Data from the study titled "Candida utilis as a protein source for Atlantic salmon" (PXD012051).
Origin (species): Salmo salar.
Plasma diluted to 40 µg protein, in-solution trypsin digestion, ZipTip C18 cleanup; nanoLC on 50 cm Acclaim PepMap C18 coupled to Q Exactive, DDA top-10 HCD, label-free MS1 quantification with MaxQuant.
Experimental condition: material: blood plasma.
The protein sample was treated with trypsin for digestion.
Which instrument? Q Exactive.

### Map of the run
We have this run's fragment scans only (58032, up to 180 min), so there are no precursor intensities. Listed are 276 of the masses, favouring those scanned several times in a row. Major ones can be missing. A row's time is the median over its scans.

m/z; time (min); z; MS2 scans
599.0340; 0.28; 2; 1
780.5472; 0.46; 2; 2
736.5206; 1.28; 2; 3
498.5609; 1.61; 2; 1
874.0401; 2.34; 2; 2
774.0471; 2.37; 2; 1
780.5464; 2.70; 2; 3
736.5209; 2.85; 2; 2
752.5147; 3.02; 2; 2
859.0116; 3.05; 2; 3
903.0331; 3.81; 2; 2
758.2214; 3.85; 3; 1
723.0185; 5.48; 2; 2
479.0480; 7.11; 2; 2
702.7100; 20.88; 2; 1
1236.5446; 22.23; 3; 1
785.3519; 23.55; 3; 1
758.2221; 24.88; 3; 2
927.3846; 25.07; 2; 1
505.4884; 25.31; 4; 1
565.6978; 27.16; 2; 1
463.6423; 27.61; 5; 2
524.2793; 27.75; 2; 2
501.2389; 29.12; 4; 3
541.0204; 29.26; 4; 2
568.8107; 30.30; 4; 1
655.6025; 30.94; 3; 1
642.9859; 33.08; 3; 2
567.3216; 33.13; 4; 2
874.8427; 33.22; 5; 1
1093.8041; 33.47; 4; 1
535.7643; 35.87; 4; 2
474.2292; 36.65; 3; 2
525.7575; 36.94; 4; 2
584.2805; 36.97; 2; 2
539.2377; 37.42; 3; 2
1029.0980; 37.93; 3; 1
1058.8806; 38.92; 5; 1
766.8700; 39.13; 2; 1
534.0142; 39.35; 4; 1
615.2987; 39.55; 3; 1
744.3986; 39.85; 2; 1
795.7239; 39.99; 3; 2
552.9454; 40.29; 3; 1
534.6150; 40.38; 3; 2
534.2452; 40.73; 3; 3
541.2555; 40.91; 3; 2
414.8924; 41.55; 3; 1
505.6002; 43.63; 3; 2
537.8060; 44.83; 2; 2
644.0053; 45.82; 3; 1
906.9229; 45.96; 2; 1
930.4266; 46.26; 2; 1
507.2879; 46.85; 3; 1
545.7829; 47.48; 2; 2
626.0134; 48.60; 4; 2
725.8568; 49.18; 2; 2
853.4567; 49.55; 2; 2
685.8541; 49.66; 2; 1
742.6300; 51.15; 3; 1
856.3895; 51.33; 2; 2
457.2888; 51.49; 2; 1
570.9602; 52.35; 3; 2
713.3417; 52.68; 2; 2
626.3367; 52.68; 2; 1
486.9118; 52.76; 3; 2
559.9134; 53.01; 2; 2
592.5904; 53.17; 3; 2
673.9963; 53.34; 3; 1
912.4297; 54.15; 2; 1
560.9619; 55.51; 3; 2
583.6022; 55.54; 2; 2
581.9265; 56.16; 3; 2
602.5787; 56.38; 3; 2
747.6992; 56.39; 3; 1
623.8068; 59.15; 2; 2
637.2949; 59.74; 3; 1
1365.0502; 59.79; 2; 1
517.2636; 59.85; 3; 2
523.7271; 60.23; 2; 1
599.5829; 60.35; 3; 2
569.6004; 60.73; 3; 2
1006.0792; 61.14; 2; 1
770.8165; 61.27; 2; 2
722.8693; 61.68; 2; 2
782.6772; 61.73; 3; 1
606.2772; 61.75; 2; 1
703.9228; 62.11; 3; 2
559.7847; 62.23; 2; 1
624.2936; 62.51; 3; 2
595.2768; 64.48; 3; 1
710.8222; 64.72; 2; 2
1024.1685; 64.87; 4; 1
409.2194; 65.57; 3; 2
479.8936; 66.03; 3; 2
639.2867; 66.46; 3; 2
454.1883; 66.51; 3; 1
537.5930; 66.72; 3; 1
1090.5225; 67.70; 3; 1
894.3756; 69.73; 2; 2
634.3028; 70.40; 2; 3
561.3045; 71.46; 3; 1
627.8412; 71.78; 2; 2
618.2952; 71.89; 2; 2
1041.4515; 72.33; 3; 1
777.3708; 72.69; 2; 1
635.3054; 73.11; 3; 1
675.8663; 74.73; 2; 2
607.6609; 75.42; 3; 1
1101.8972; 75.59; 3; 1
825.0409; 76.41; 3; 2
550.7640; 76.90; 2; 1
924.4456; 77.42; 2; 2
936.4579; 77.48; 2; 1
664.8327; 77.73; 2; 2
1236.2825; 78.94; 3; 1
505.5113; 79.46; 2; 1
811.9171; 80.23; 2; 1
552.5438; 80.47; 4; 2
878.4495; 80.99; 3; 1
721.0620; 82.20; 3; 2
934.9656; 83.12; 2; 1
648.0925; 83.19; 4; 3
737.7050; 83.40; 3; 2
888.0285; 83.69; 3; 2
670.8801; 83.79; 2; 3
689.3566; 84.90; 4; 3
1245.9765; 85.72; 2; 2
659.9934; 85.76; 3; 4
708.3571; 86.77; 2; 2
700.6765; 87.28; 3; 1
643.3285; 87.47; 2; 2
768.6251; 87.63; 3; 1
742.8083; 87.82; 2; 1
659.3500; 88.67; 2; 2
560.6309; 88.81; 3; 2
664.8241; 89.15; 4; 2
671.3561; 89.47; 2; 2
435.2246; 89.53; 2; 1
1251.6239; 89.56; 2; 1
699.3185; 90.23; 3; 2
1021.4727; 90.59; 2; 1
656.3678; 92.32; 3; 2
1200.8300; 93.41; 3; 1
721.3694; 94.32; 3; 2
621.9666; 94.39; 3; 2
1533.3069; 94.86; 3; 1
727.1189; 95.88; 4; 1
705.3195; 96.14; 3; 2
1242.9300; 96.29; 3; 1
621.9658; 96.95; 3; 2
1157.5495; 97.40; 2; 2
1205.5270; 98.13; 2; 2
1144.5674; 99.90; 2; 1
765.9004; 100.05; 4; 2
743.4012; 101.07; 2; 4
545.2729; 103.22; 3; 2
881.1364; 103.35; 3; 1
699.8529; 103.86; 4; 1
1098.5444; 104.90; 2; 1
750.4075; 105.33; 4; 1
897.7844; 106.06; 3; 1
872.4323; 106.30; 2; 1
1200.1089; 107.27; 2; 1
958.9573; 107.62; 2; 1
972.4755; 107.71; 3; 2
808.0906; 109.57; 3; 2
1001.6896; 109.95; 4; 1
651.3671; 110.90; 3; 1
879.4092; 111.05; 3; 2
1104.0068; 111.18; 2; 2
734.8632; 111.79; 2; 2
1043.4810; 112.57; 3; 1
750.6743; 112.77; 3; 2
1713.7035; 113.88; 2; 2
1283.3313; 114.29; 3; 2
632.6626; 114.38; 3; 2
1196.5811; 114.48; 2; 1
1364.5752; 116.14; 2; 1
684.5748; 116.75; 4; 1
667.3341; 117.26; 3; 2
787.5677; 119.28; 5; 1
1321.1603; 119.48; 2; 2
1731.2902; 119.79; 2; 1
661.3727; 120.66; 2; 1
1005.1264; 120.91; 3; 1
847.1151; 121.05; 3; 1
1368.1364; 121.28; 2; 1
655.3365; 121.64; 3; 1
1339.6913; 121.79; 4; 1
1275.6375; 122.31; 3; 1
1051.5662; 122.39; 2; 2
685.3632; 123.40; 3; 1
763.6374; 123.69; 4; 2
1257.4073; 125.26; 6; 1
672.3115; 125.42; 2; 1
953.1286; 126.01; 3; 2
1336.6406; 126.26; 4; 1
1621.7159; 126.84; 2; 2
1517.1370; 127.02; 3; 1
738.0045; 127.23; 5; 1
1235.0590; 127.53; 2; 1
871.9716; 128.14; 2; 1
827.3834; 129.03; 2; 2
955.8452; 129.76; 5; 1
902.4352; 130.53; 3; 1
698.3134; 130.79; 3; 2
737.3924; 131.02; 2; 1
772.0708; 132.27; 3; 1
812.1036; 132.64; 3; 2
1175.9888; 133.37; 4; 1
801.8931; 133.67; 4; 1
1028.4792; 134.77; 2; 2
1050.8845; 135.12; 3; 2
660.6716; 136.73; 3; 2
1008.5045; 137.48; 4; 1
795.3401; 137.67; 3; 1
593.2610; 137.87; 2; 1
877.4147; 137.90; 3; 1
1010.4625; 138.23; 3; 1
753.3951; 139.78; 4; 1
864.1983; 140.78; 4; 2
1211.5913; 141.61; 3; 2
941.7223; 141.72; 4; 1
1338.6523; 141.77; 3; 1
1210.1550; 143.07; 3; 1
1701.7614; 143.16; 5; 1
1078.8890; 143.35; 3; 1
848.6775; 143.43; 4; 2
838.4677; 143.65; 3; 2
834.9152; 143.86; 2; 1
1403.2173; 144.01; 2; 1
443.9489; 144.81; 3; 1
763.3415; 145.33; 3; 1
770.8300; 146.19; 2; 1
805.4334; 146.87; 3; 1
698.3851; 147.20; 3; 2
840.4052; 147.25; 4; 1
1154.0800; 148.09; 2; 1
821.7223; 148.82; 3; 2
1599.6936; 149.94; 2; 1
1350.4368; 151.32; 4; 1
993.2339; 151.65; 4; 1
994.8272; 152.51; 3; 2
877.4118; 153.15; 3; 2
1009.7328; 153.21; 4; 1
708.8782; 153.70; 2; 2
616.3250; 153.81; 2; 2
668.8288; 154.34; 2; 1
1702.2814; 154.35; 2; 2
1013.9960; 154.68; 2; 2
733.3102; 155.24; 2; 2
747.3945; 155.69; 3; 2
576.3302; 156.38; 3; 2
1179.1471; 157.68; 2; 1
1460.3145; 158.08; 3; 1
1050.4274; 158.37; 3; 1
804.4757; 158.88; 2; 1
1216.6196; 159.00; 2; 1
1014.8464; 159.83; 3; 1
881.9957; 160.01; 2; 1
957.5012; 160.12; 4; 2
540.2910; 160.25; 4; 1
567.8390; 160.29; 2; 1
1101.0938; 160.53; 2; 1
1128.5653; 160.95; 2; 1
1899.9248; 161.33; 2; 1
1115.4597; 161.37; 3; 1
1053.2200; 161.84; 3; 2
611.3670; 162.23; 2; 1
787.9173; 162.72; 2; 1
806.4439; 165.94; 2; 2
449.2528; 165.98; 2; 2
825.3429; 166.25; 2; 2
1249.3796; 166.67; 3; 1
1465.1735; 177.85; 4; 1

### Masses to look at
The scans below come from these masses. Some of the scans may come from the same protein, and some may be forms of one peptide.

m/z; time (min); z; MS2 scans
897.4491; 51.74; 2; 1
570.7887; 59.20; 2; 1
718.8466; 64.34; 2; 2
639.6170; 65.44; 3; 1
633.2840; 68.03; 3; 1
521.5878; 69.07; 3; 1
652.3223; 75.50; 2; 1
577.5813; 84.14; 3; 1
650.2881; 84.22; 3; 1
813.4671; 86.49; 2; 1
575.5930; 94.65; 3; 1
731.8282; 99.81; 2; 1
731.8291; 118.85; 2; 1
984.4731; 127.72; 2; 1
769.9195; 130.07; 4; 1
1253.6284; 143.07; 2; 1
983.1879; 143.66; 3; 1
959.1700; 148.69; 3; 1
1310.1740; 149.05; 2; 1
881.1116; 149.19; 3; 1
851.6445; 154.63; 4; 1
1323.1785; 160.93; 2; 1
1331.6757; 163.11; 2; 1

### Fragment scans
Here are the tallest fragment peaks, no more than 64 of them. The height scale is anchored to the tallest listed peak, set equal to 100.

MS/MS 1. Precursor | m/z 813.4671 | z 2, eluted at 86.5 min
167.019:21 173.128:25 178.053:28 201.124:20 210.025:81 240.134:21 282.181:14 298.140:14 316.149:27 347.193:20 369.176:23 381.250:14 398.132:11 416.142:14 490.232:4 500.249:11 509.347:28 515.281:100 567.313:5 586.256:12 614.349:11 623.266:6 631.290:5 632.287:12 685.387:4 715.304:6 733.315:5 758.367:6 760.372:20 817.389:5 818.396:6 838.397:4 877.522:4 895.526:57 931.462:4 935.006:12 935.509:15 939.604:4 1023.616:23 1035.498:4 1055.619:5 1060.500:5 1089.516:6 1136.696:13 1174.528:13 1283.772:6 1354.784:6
Marked peaks: y3 +AEK 347.193 | y5 +PA 515.281 | y6 +V 614.349 | y7 +A 685.387 | y9 +PL 895.526 | y10 +K 1023.616 | y11 +I 1136.696 | y12 +F 1283.772 | b5 490.232 | y9-18 877.522 | int. PAA 240.134 | int. PLA 282.181 | int. PAAE 369.176 | int. PLAV 381.250
Top hit: GDVAFIKPLAVPAAEK (99%)

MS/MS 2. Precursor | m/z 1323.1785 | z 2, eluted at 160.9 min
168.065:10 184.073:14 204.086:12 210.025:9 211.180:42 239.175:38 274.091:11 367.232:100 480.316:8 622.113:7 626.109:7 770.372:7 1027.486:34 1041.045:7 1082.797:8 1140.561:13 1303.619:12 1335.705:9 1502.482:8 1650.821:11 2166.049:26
Marked peaks: y6 770.372 | y9 +GAE 1027.486 | y10 +L 1140.561 | y11 +Y 1303.619 | y14 +SFL 1650.821 | y19 2166.049 | b2 +(+26)-LV 239.175 | b3 +Q 367.232 | b4 +L 480.316 | a2 211.180
Top hit: (+26)-LVQLPTTTDSFLYLGAEYMSTIR (40%); else none of these (60%)

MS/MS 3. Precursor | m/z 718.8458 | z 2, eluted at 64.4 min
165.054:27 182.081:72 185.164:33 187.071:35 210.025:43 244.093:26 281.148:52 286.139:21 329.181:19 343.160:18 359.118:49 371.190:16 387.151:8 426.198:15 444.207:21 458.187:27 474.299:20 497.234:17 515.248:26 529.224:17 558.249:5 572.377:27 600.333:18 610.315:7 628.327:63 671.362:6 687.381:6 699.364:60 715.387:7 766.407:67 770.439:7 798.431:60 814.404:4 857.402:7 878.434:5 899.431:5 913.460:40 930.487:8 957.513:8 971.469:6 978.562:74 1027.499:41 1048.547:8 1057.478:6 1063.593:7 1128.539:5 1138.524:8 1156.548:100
Marked peaks: y1 +Y 182.081 | y2 +V 281.148 | b3 +KEA 329.181 | b4 +D 444.207 | b5 +A 515.248 | b6 +I 628.327 | b7 +A 699.364 | b8 +V 798.431 | b9 +D 913.460 | b11 +GG 1027.499 | b12 +E 1156.548 | b4-18 426.198 | b5-18 497.234 | b6-18 610.315 | b12-18 1138.524 | a6 600.333 | a8 770.439 | int. AD 187.071 | int. GGE 244.093 | int. AVD 286.139 | int. AVDG 343.160 | int. DGGE 359.118 | int. ADAI 371.190 | int. EADA 387.151
Top hit: KEADAIAVDGGEVY (99%)

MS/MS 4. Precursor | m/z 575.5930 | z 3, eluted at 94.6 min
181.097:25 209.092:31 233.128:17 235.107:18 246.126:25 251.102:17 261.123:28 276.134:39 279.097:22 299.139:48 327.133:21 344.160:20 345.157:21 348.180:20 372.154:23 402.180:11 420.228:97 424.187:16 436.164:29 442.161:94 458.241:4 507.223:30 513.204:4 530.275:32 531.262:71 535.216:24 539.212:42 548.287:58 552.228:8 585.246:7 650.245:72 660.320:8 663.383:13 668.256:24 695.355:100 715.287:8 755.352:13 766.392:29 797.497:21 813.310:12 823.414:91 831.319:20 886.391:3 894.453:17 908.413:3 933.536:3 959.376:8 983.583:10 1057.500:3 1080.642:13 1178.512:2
Marked peaks: y3 +C(cam)LK 420.228 | y4 +Q 548.287 | y5 +F 695.355 | y5^2+ 348.180 | y6 +A 766.392 | y7 +G 823.414 | y8 +A 894.453 | b5 668.256 | b6 +Y 831.319 | b8 +AG 959.376 | y4-18 530.275 | y4-17 531.262 | b2-18 209.092 | b3-18 372.154 | b4-18 535.216 | b5-18 650.245 | b6-18 813.310 | int. PY-28 233.128 | int. YA 235.107 | int. YD-28 251.102 | int. PY 261.123 | int. FQ 276.134 | int. YD 279.097 | int. YY-28 299.139 | int. YY 327.133 | int. QC(cam)L 402.180 | int. PYY 424.187 | int. FQC(cam) 436.164 | int. YYD 442.161 | int. PYYD 539.212
Top hit: EPYYDYAGAFQC(cam)LK (99%)

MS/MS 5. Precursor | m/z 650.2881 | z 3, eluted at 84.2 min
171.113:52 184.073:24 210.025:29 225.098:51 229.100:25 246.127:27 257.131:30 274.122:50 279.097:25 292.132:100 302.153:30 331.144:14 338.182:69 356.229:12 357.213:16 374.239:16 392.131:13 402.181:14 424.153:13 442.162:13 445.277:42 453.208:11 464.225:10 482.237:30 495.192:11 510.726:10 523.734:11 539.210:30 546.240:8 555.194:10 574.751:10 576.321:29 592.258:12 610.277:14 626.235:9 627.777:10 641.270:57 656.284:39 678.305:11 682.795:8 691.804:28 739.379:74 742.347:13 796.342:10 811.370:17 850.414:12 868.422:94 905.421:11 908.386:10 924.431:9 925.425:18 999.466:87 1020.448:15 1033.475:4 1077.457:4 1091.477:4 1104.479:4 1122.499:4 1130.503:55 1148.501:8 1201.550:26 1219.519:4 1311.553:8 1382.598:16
Marked peaks: y2 +C(cam)L 292.132 | b2 +SH 225.098 | b4 +KE 482.237 | b6 +PY 742.347 | b7 +Y 905.421 | b7^2+ 453.208 | b8 +D 1020.448 | b8^2+ 510.726 | b9^2+ +Y 592.258 | b10^2+ +A 627.777 | b11 +G 1311.553 | b11^2+ 656.284 | b12 +A 1382.598 | b12^2+ 691.804 | y2-18 274.122 | y3-18 402.181 | b4-18 464.225 | b12-18^2+ 682.795 | int. YYD 442.162 | int. PYYD 539.210
Top hit: SHKEPYYDYAGAFQC(cam)L (99%)

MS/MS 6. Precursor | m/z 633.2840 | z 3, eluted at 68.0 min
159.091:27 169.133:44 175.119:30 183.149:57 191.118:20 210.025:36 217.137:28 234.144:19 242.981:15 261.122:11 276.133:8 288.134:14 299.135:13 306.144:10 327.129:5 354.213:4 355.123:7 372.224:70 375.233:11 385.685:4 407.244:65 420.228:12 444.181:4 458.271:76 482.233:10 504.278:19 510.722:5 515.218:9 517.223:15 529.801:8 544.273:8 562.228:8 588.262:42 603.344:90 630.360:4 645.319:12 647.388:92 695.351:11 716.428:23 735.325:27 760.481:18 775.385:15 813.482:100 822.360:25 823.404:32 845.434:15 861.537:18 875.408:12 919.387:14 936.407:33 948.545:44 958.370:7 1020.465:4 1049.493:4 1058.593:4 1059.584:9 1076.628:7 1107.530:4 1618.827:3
Marked peaks: y2 +SK 234.144 | y5 +D(-h2o)GE 517.223 | y6 +A 588.262 | y7 +F 735.325 | y8 +S 822.360 | y9 +N 936.407 | y10 +I 1049.493 | b5 562.228 | y9-17 919.387 | immonium W 159.091
Top hit: GKC(cam)DTWTINSFAD(-h2o)GESK (70%); else GKC(cam)DTWTINSFADGE(-h2o)SK (20%)
The peaks do not settle the modification site.

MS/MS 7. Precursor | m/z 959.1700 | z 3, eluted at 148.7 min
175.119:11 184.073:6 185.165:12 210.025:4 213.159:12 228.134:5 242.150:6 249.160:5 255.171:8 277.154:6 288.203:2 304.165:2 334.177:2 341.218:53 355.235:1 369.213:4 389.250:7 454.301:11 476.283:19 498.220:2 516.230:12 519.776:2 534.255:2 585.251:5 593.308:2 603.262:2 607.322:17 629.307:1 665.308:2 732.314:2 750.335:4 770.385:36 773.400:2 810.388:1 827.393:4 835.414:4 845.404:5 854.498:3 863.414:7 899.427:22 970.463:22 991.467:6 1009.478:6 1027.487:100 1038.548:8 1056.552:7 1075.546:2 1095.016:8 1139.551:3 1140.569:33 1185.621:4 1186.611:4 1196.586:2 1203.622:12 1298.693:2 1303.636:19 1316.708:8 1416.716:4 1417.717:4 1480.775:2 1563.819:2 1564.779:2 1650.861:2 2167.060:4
Marked peaks: y1 +R 175.119 | y2 +I 288.203 | y3 +T 389.250 | y4 +S 476.283 | y5 +M 607.322 | y5^2+ 304.165 | y6 +Y 770.385 | y7 +E 899.427 | y8 +A 970.463 | y9 +G 1027.487 | y10 +L 1140.569 | y11 +Y 1303.636 | y12 +L 1416.716 | y9-18 1009.478 | int. LV-28 185.165 | int. LV 213.159 | int. VQ 228.134 | int. QL 242.150 | int. LY-28 249.160 | int. LY 277.154 | int. YLG 334.177 | int. LVQ 341.218 | int. LVQL 454.301 | int. PTTTD 516.230 | int. PTTTDS 603.262 | y12 13C 1417.717
Top hit: QKLVQLPTTTDSFLYLGAEYMSTIR (99%)

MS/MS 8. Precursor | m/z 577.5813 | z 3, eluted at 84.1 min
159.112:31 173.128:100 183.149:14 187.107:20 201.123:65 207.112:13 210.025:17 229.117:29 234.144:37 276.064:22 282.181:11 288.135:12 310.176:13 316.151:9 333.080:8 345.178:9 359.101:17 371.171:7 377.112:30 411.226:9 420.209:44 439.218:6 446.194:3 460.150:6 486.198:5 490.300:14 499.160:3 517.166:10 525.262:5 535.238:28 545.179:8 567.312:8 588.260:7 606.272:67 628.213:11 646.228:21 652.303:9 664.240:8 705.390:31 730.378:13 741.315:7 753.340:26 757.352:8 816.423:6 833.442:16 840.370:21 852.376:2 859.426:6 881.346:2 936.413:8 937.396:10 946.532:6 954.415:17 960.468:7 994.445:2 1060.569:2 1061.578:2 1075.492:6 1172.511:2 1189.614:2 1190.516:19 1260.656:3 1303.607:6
Marked peaks: y2 +SK 234.144 | y4 +GE 420.209 | y5 +D 535.238 | y6 +A 606.272 | y7 +F 753.340 | y8 +S 840.370 | y9 +N 954.415 | b2 +C(cam)D 276.064 | b3 +T 377.112 | b5 +WT 664.240 | y3-18 345.178 | y6-18 588.260 | y9-18 936.413 | y9-17 937.396 | b3-18 359.101 | b4-18 545.179 | b5-18 646.228
Top hit: C(cam)DTWTINSFADGESK (99%)
Probably co-isolated: SIDLLDDTEYKEYK (3+, m/z 577.95): b2 201.123 | y2 310.176 | b3 316.151 | y3 439.218 | y4 567.312 | y5 730.378 | y7 960.468 | y8 1075.492 | y9 1190.516 | y10 1303.607

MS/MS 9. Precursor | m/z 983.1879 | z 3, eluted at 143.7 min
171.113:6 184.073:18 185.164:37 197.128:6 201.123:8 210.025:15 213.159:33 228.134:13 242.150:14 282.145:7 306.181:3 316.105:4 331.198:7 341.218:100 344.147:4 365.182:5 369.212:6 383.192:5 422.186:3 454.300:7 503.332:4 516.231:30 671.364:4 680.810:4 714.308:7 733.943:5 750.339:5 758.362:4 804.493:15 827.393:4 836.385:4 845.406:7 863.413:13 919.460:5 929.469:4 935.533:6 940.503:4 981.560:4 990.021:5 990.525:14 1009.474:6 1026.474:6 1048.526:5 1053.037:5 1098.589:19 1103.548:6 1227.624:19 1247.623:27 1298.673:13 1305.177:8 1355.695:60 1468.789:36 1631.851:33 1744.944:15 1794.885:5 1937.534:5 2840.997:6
Marked peaks: y4 503.332 | y7 +STI 804.493 | y8 +M 935.533 | y9 +Y 1098.589 | y10 +E 1227.624 | y11 +A 1298.673 | y12 +G 1355.695 | y13 +L 1468.789 | y14 +Y 1631.851 | y15 +L 1744.944 | y17^2+ +SF 990.021 | y22^2+ 1247.623 | b2 +LV 213.159 | b3 +Q 341.218 | b4 +L 454.300 | a2 185.164 | int. LG 171.113 | int. SL 201.123 | int. VQ 228.134 | int. QL 242.150 | int. PTTTD 516.231
Top hit: LVQLPTTTDSFLYLGAEYMSTIRSLK (99%)

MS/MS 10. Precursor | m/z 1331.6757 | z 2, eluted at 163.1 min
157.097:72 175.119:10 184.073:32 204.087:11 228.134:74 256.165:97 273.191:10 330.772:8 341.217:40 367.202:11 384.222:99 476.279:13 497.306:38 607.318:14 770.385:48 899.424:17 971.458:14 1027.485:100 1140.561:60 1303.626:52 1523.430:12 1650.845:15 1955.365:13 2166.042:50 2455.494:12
Against scan 7, the neutral mass is about 213.15 Da lighter. Shared peaks include that scan's y1, y4, y5, y6, y7, y9, y10 and y11.
Marked peaks: y1 +R 175.119 | y4 +STI 476.279 | y5 +M 607.318 | y6 +Y 770.385 | y7 +E 899.424 | y9 +GA 1027.485 | y10 +L 1140.561 | y11 +Y 1303.626 | y19 2166.042 | b1 +(carb)-L 157.097 | b2 +V 256.165 | b3 +Q 384.222 | b4 +L 497.306 | b3-17 367.202 | int. VQ 228.134 | int. VQL 341.217
Top hit: (carb)-LVQLPTTTDSFLYLGAEYMSTIR (90%)

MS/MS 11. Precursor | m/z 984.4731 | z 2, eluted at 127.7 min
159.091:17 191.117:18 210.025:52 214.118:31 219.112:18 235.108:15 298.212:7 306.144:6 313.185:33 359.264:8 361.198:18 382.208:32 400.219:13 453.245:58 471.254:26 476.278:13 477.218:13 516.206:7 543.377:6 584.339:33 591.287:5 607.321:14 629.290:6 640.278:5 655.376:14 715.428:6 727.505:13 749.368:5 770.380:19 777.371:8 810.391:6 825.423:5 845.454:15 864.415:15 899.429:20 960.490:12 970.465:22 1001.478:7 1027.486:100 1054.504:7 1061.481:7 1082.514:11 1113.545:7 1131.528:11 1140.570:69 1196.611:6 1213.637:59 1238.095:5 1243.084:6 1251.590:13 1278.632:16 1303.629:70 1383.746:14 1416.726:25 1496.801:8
Relative to scan 7, the neutral mass is about 907.56 Da lighter. Shared peaks include that scan's y5, y6, y7, y8, y9, y10, y11 and y12.
Marked peaks: y4 476.278 | y5 +M 607.321 | y6 +Y 770.380 | y7 +E 899.429 | y8 +A 970.465 | y9 +G 1027.486 | y10 +L 1140.570 | y11 +Y 1303.629 | y12 +L 1416.726 | y8-17^2+ 477.218
Top hit: TTDSFLYLGAEYMSTIR (99%)

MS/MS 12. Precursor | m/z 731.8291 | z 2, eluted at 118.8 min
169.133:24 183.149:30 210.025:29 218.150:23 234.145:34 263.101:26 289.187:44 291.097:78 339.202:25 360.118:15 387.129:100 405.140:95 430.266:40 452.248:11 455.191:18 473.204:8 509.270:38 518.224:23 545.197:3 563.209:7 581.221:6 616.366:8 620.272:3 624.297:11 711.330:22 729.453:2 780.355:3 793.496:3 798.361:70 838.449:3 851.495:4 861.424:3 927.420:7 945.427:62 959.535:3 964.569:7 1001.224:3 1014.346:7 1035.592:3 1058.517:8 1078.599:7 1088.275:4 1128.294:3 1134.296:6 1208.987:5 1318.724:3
Marked peaks: y2 +AK 218.150 | y3 +A 289.187 | y4 +Y 452.248 | y5 +G 509.270 | y6 +D 624.297 | y7 +S 711.330 | y8 +S 798.361 | y9 +F 945.427 | y10 +L 1058.517 | b2 +(fo)-DF 291.097 | b3 +N 405.140 | b4 +L 518.224 | y8-18 780.355 | y9-18 927.420 | b3-18 387.129 | a2 263.101
Top hit: (fo)-DFNLFSSDGYAAK (85%); else none of these (15%)

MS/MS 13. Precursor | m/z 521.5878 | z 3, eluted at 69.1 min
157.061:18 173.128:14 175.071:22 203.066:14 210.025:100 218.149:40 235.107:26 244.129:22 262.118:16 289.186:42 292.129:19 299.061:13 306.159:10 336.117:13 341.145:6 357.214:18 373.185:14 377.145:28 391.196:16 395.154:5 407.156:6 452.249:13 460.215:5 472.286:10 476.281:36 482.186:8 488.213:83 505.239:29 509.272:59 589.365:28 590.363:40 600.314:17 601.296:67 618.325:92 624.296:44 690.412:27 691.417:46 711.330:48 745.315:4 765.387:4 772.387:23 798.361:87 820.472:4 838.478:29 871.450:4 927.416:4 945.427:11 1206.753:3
Compared with scan 12, this peptide measures about 100.10 Da heavier. Shared peaks include that scan's y2, y3, y4, y5, y6, y7, y8 and y9. Shifted by that mass: that scan's b2 to 391.196 (b3 here), b3 to 505.239 (b4 here), b4 to 618.325 (b5 here).
Marked peaks: y2 +AK 218.149 | y3 +A 289.186 | y4 +Y 452.249 | y5 +G 509.272 | y6 +D 624.296 | y7 +S 711.330 | y8 +S 798.361 | y9 +F 945.427 | b2 +KD 244.129 | b3 +F 391.196 | b4 +N 505.239 | b5 +L 618.325 | b6 +F 765.387 | y9-18 927.416 | b3-18 373.185 | b4-17 488.213 | b5-18 600.314 | b5-17 601.296 | int. SS-18 157.061 | int. SS 175.071 | int. SD 203.066 | int. FS 235.107 | int. FN 262.118 | int. GYA 292.129 | int. DGY 336.117 | int. DFN 377.145 | int. DGYA 407.156
Top hit: KDFNLFSSDGYAAK (99%)

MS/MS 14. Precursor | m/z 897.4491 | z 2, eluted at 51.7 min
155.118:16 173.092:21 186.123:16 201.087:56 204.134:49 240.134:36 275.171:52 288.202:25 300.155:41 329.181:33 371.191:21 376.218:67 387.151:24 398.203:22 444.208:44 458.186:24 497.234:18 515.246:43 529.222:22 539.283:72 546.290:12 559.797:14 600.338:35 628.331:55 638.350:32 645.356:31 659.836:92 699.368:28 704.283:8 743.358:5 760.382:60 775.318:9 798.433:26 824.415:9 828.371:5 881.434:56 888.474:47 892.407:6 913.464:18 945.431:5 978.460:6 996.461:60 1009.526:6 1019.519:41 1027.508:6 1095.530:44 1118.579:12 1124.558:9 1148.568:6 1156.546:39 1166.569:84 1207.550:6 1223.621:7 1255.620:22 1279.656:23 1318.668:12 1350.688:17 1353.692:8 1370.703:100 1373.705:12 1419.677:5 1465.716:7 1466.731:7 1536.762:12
Relative to scan 3, the neutral mass is about 357.21 Da heavier. The peaks in common include scan 3's b4, b5, b6, b7, b8, b9, b11 and b12. Moved by the same mass: scan 3's y1 to 539.283 (y5 here), y2 to 638.350 (y6 here).
Marked peaks: y2 +GK 204.134 | y3 +A 275.171 | y4 +T 376.218 | y5 +Y 539.283 | y6 +V 638.350 | y8 +GE 824.415 | y9 +G 881.434 | y10 +D 996.461 | y11 +V 1095.530 | y12 +A 1166.569 | y13 +I 1279.656 | y14 +A 1350.688 | y15 +D 1465.716 | y16 +A 1536.762 | b3 +KEA 329.181 | b4 +D 444.208 | b5 +A 515.246 | b6 +I 628.331 | b7 +A 699.368 | b8 +V 798.433 | b9 +D 913.464 | b11 +GG 1027.508 | b12 +E 1156.546 | b13 +V 1255.620 | y2-18 186.123 | y10-18 978.460 | y12-18 1148.568 | b2-18 240.134 | b5-18 497.234 | a6 600.338 | int. TA 173.092 | int. EA 201.087 | int. DAI 300.155 | int. ADAI 371.191 | int. EADA 387.151 | y15 13C 1466.731
Top hit: KEADAIAVDGGEVYTAGK (99%)

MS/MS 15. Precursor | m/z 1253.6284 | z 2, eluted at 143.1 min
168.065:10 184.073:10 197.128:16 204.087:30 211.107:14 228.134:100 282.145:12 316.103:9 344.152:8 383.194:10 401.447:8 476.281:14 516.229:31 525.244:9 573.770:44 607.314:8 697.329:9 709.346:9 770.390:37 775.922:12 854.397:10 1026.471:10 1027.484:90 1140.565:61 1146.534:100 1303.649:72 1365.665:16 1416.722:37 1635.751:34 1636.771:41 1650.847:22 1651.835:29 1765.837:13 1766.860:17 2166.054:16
Relative to scan 7, the neutral mass is about 369.25 Da lighter. Recurring here: that scan's y4, y5, y6, y9, y10, y11 and y12.
Marked peaks: y4 476.281 | y5 +M 607.314 | y6 +Y 770.390 | y9 +GAE 1027.484 | y10 +L 1140.565 | y11 +Y 1303.649 | y12 +L 1416.722 | y14 +SF 1650.847 | y15 +D 1765.837 | y19 2166.054 | b2 +VQ 228.134 | y18-17^2+ 1026.471 | b2-17 211.107 | int. PTTTD 516.229
Top hit: VQLPTTTDSFLYLGAEYMSTIR (99%)

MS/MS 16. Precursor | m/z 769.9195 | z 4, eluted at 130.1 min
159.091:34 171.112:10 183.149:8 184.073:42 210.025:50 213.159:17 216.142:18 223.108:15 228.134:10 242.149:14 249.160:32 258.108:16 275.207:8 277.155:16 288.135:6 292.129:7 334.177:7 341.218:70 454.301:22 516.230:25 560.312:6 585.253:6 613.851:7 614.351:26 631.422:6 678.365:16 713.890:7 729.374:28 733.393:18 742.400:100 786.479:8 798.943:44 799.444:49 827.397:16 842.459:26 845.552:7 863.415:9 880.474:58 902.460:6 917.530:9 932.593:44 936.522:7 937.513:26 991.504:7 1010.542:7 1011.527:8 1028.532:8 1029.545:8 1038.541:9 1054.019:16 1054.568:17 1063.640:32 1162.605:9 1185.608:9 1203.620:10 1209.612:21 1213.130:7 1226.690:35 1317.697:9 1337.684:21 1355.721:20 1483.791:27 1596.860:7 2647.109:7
Marked peaks: y2 +KK 275.207 | y5 +RSL 631.422 | y7 +TI 845.552 | y8 +S 932.593 | y9 +M 1063.640 | y10 +Y 1226.690 | y10^2+ 613.851 | y11 +E 1355.721 | y11^2+ 678.365 | y12^2+ +A 713.890 | y13 +G 1483.791 | y13^2+ 742.400 | y14 +L 1596.860 | y14^2+ 798.943 | y15^2+ +Y 880.474 | y17^2+ +FL 1010.542 | b2 +LV 213.159 | b3 +Q 341.218 | b4 +L 454.301 | b11 1203.620 | y13-18^2+ 733.393 | b10-18 1038.541 | b11-18 1185.608 | int. LG 171.112 | int. VQ 228.134 | int. QL 242.149 | int. LY-28 249.160 | int. GAE 258.108 | int. LY 277.155 | int. YLG 334.177 | int. PTTTD 516.230 | y10^2+ 13C 614.351 | y14^2+ 13C 799.444
Top hit: LVQLPTTTDSFLYLGAEYMSTIRSLKK via the M+1 peak (99%)

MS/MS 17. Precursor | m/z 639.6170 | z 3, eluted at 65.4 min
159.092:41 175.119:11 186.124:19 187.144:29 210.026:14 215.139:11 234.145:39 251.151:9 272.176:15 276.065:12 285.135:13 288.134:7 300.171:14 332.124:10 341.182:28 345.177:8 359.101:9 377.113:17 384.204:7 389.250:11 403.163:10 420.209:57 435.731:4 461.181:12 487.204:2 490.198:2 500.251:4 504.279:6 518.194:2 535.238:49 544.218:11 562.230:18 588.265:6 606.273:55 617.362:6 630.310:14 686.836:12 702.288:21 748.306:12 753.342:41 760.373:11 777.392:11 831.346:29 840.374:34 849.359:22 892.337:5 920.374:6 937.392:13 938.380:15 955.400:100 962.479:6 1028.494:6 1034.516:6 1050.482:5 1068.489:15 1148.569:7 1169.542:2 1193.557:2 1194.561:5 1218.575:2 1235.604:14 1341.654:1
Against scan 8, the neutral mass is about 186.11 Da heavier. Recurring here: scan 8's y2, y4, y5, y6, y7 and y8.
Marked peaks: y2 +SK 234.145 | y4 +GE 420.209 | y5 +D 535.238 | y6 +A 606.273 | y7 +F 753.342 | y8 +S 840.374 | y9 +N(deam) 955.400 | y10 +I 1068.489 | y11 +T 1169.542 | b2 +GK 186.124 | b4 +C(cam)D 461.181 | b5 +T 562.230 | b6 +W 748.306 | b7 +T 849.359 | y3-18 345.177 | y6-18 588.265 | y9-18 937.392 | y9-17 938.380 | y10-18 1050.482 | b5-18 544.218 | b7-18 831.346 | int. TI-28 187.144 | int. TI 215.139 | int. C(cam)D 276.065 | int. TW 288.134 | int. C(cam)DT-18 359.101 | int. C(cam)DT 377.113 | int. DTW 403.163 | immonium W 159.092
Top hit: GKC(cam)DTWTIN(deam)SFADGESK (99%)

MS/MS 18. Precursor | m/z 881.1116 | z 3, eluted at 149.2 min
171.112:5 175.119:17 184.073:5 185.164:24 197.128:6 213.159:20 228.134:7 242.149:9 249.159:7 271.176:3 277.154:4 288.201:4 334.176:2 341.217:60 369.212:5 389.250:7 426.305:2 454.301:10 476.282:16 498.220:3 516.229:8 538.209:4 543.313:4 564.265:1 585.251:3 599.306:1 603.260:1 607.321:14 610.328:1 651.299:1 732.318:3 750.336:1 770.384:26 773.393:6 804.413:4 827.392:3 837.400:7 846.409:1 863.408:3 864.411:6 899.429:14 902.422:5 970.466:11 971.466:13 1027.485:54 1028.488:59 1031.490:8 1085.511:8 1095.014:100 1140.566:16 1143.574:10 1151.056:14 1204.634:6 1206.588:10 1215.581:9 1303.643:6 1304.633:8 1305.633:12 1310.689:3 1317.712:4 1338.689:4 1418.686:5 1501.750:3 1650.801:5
Compared with scan 10, the neutral mass is about 21.02 Da lighter. Recurring here: scan 10's y1, y4, y5, y6, y7, y9, y10 and y11.
Marked peaks: y1 +R 175.119 | y2 +I 288.201 | y3 +T 389.250 | y4 +S 476.282 | y5 +M 607.321 | y6 +Y 770.384 | y7 +E 899.429 | y8 +A 970.466 | y9 +G 1027.485 | y10 +L 1140.566 | y11 +Y 1303.643 | y20^2+ 1151.056 | b2 +LV 213.159 | b3 +Q 341.217 | b4 +L 454.301 | b12 1338.689 | b13 +Y 1501.750 | y2-17 271.176 | y13-18^2+ 773.393 | y19-18^2+ 1085.511 | a2 185.164 | a4 426.305 | a12 1310.689 | int. LG 171.112 | int. VQ 228.134 | int. QL 242.149 | int. LY-28 249.159 | int. LY 277.154 | int. YLG 334.176 | int. PTTTD(na) 538.209 | y8 13C 971.466 | y9 13C 1028.488
Top hit: LVQLPTTTDSFLYLGAEYMSTIR with a sodium ion in place of a proton (+21.982 Da); the site is not settled (90%)

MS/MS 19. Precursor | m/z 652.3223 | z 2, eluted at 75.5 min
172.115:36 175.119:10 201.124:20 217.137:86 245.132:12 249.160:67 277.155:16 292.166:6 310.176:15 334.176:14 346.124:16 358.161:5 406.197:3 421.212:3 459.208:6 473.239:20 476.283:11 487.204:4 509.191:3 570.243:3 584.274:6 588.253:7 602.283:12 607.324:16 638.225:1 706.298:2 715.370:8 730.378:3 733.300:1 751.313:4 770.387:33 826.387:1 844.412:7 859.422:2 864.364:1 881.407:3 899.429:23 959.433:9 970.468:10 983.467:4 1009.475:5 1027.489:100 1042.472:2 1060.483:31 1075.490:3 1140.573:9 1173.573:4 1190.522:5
Relative to scan 11, the neutral mass is about 664.30 Da lighter. Shared peaks include scan 11's y4, y5, y6, y7, y8, y9 and y10.
Marked peaks: y1 +R 175.119 | y4 +STI 476.283 | y5 +M 607.324 | y6 +Y 770.387 | y7 +E 899.429 | y8 +A 970.468 | y9 +G 1027.489 | y10 +L 1140.573 | b2 +YL 277.155 | b3 +G 334.176 | y9-18 1009.475 | a2 249.160
Top hit: YLGAEYMSTIR (99%)

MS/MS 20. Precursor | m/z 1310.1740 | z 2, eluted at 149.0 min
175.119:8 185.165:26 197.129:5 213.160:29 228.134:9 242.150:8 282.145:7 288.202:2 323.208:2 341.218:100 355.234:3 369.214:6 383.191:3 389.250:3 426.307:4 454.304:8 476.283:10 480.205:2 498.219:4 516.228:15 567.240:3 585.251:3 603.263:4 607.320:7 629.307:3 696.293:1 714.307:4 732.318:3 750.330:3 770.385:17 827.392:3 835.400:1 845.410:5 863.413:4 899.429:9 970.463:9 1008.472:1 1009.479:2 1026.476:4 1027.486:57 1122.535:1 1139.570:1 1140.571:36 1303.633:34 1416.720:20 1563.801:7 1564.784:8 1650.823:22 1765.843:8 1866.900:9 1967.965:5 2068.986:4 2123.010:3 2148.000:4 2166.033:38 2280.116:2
Relative to scan 18, the neutral mass is about 21.98 Da lighter. Shared peaks include that scan's y4, y5, y6, y7, y8, y9, y10 and y11.
Marked peaks: y1 +R 175.119 | y2 +I 288.202 | y3 +T 389.250 | y4 +S 476.283 | y5 +M 607.320 | y6 +Y 770.385 | y7 +E 899.429 | y8 +A 970.463 | y9 +G 1027.486 | y10 +L 1140.571 | y11 +Y 1303.633 | y12 +L 1416.720 | y13 +F 1563.801 | y14 +S 1650.823 | y15 +D 1765.843 | y16 +T 1866.900 | y18 +TT 2068.986 | y19 +P 2166.033 | b2 +LV 213.160 | b3 +Q 341.218 | b4 +L 454.304 | y9-18 1009.479 | y18-17^2+ 1026.476 | b3-18 323.208 | a2 185.165 | a4 426.307 | int. VQ 228.134 | int. QL 242.150 | int. PTTTD 516.228 | int. PTTTDS 603.263
Top hit: LVQLPTTTDSFLYLGAEYMSTIR (99%)

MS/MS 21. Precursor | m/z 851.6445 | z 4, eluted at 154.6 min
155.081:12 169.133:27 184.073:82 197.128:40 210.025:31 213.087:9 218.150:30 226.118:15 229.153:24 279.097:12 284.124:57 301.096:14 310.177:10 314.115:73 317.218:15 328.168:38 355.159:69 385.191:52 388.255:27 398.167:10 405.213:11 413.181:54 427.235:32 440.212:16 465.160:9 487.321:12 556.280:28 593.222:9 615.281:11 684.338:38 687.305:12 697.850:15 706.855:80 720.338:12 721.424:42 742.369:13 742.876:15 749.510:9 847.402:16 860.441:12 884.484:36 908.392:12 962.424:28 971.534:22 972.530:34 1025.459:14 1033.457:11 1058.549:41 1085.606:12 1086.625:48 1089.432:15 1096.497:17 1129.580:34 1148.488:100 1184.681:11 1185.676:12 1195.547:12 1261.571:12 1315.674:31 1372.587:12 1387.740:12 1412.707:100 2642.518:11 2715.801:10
Marked peaks: y2 +AK 218.150 | y3 +V 317.218 | y4 +A 388.255 | y5 +V 487.321 | y7 +YA 721.424 | y8 +Y 884.484 | y9 +S 971.534 | y10 +S 1058.549 | y11 +A 1129.580 | y13 +GE 1315.674 | y14 +P 1412.707 | y14^2+ 706.855 | y15^2+ +A 742.369 | b3 +C(pyrocam)GL 314.115 | b4 +V 413.181 | b10 1096.497 | y14-18^2+ 697.850 | a4 385.191 | prec-17^4+ 847.402 | int. APG 226.118 | int. PGE 284.124 | int. PVM 328.168 | int. APGE 355.159 | int. YYA 398.167 | int. YAVA 405.213 | int. VPVM 427.235 | int. YDAD 465.160 | int. PVMVE 556.280 | int. PVMVEQ 684.338 | y15^2+ 13C 742.876
Top hit: C(pyrocam)GLVPVMVEQYDADLC(cam)SAPGEASSYYAVAVAK (40%); else none of these (60%)

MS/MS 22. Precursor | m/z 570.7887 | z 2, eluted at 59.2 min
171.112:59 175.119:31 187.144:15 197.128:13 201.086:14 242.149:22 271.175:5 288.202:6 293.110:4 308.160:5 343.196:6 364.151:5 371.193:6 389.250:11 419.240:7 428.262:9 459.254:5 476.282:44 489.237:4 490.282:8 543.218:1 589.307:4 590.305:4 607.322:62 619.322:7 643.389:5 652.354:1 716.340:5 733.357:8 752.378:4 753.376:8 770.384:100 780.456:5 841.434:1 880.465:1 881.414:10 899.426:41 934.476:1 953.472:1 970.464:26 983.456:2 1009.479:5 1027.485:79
Relative to scan 19, this peptide measures about 163.07 Da lighter. Shared peaks include that scan's y1, y4, y5, y6, y7, y8 and y9. Shifted by that mass: that scan's b3 to 171.112 (b2 here).
Marked peaks: y1 +R 175.119 | y2 +I 288.202 | y3 +T 389.250 | y4 +S 476.282 | y5 +M 607.322 | y6 +Y 770.384 | y7 +E 899.426 | y8 +A 970.464 | y9 +G 1027.485 | b2 +LG 171.112 | b3 +A 242.149 | b4 +E 371.193 | y2-17 271.175 | y4-17 459.254 | y5-18 589.307 | y6-18 752.378 | y7-18 881.414 | y9-18 1009.479 | a4 343.196 | int. AE 201.086 | int. EY 293.110 | int. AEY 364.151
Top hit: LGAEYMSTIR (99%)

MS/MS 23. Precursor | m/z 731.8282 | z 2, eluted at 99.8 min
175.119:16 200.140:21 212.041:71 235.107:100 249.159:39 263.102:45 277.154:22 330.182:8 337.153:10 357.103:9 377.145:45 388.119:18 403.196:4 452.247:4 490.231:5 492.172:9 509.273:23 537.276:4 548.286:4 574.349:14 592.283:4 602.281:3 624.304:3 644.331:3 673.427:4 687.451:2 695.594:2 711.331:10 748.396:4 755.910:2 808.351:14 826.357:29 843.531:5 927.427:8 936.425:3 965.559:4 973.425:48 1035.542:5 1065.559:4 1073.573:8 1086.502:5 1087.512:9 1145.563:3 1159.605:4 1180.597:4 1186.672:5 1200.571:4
The same precursor as scan 12, but 19 min earlier. A modification may sit on another residue here, which would move the fragments between the two sites. Shared peaks include that scan's y4, y5, y6 and y7.
Marked peaks: y4 452.247 | y5 +G 509.273 | y6 +D 624.304 | y7 +S 711.331 | y8 +S(fo) 826.357 | y9 +F 973.425 | y10 +L 1086.502 | y11 +N 1200.571 | b2 +DF 263.102 | b3 +N 377.145 | b4 +L 490.231 | y2-18 200.140 | y8-18 808.351 | a2 235.107
Top hit: DFNLFS(fo)SDGYAAK (85%); else none of these (15%)

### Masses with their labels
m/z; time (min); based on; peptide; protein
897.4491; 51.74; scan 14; KEADAIAVDGGEVYTAGK; tf1 (or a close relative)
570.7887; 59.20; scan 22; LGAEYMSTIR; tf1 (or a close relative)
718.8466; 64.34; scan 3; KEADAIAVDGGEVY; tf1 (or a close relative)
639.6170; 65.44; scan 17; GKC(cam)DTWTIN(deam)SFADGESK; tf1 (or a close relative)
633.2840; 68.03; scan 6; GKC(cam)DTWTINSFAD(-h2o)GESK (site uncertain); tf1 (or a close relative)
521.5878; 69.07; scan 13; KDFNLFSSDGYAAK; tf1 (or a close relative)
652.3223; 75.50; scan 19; YLGAEYMSTIR; tf1 (or a close relative)
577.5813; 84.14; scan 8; C(cam)DTWTINSFADGESK; tf1 (or a close relative)
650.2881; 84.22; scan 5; SHKEPYYDYAGAFQC(cam)L; tf1 (or a close relative)
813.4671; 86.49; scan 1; GDVAFIKPLAVPAAEK; tf1 (or a close relative)
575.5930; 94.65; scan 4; EPYYDYAGAFQC(cam)LK; tf1 (or a close relative)
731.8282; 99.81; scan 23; DFNLFS(fo)SDGYAAK; tf1 (or a close relative)
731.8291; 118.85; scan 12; (fo)-DFNLFSSDGYAAK; tf1 (or a close relative)
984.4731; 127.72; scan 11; TTDSFLYLGAEYMSTIR; tf1 (or a close relative)
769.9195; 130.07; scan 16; LVQLPTTTDSFLYLGAEYMSTIRSLKK via the M+1 peak; tf1 (or a close relative)
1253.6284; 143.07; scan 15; VQLPTTTDSFLYLGAEYMSTIR; tf1 (or a close relative)
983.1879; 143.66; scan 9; LVQLPTTTDSFLYLGAEYMSTIRSLK; tf1 (or a close relative)
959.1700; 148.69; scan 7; QKLVQLPTTTDSFLYLGAEYMSTIR; tf1 (or a close relative)
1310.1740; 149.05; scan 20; LVQLPTTTDSFLYLGAEYMSTIR; tf1 (or a close relative)
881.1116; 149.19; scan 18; LVQLPTTTDSFLYLGAEYMSTIR and a sodium ion in place of a proton (+21.982 Da), position not fixed by the fragments; tf1 (or a close relative)
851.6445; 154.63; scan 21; C(pyrocam)GLVPVMVEQYDADLC(cam)SAPGEASSYYAVAVAK (only a guess); tf1 (or a close relative), if the peptide is right
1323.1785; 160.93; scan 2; (+26)-LVQLPTTTDSFLYLGAEYMSTIR (only a guess); tf1 (or a close relative), if the peptide is right
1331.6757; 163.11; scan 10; (carb)-LVQLPTTTDSFLYLGAEYMSTIR; tf1 (or a close relative)

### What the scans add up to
- Scans 1, 3, 4, 5, 6, 7, 8, 9, 10, 11, 12, 13, 14, 15, 16, 17, 18, 19, 20, 22 and 23: 17 peptides of Serotransferrin-1 (tf1, P80426). These scans cover residues 193-209, 213-228, 279-292, 301-329, 351-367 and 386-403 of its 690 residues. Each could also come from a close relative. Scans 2 and 21 may belong here too.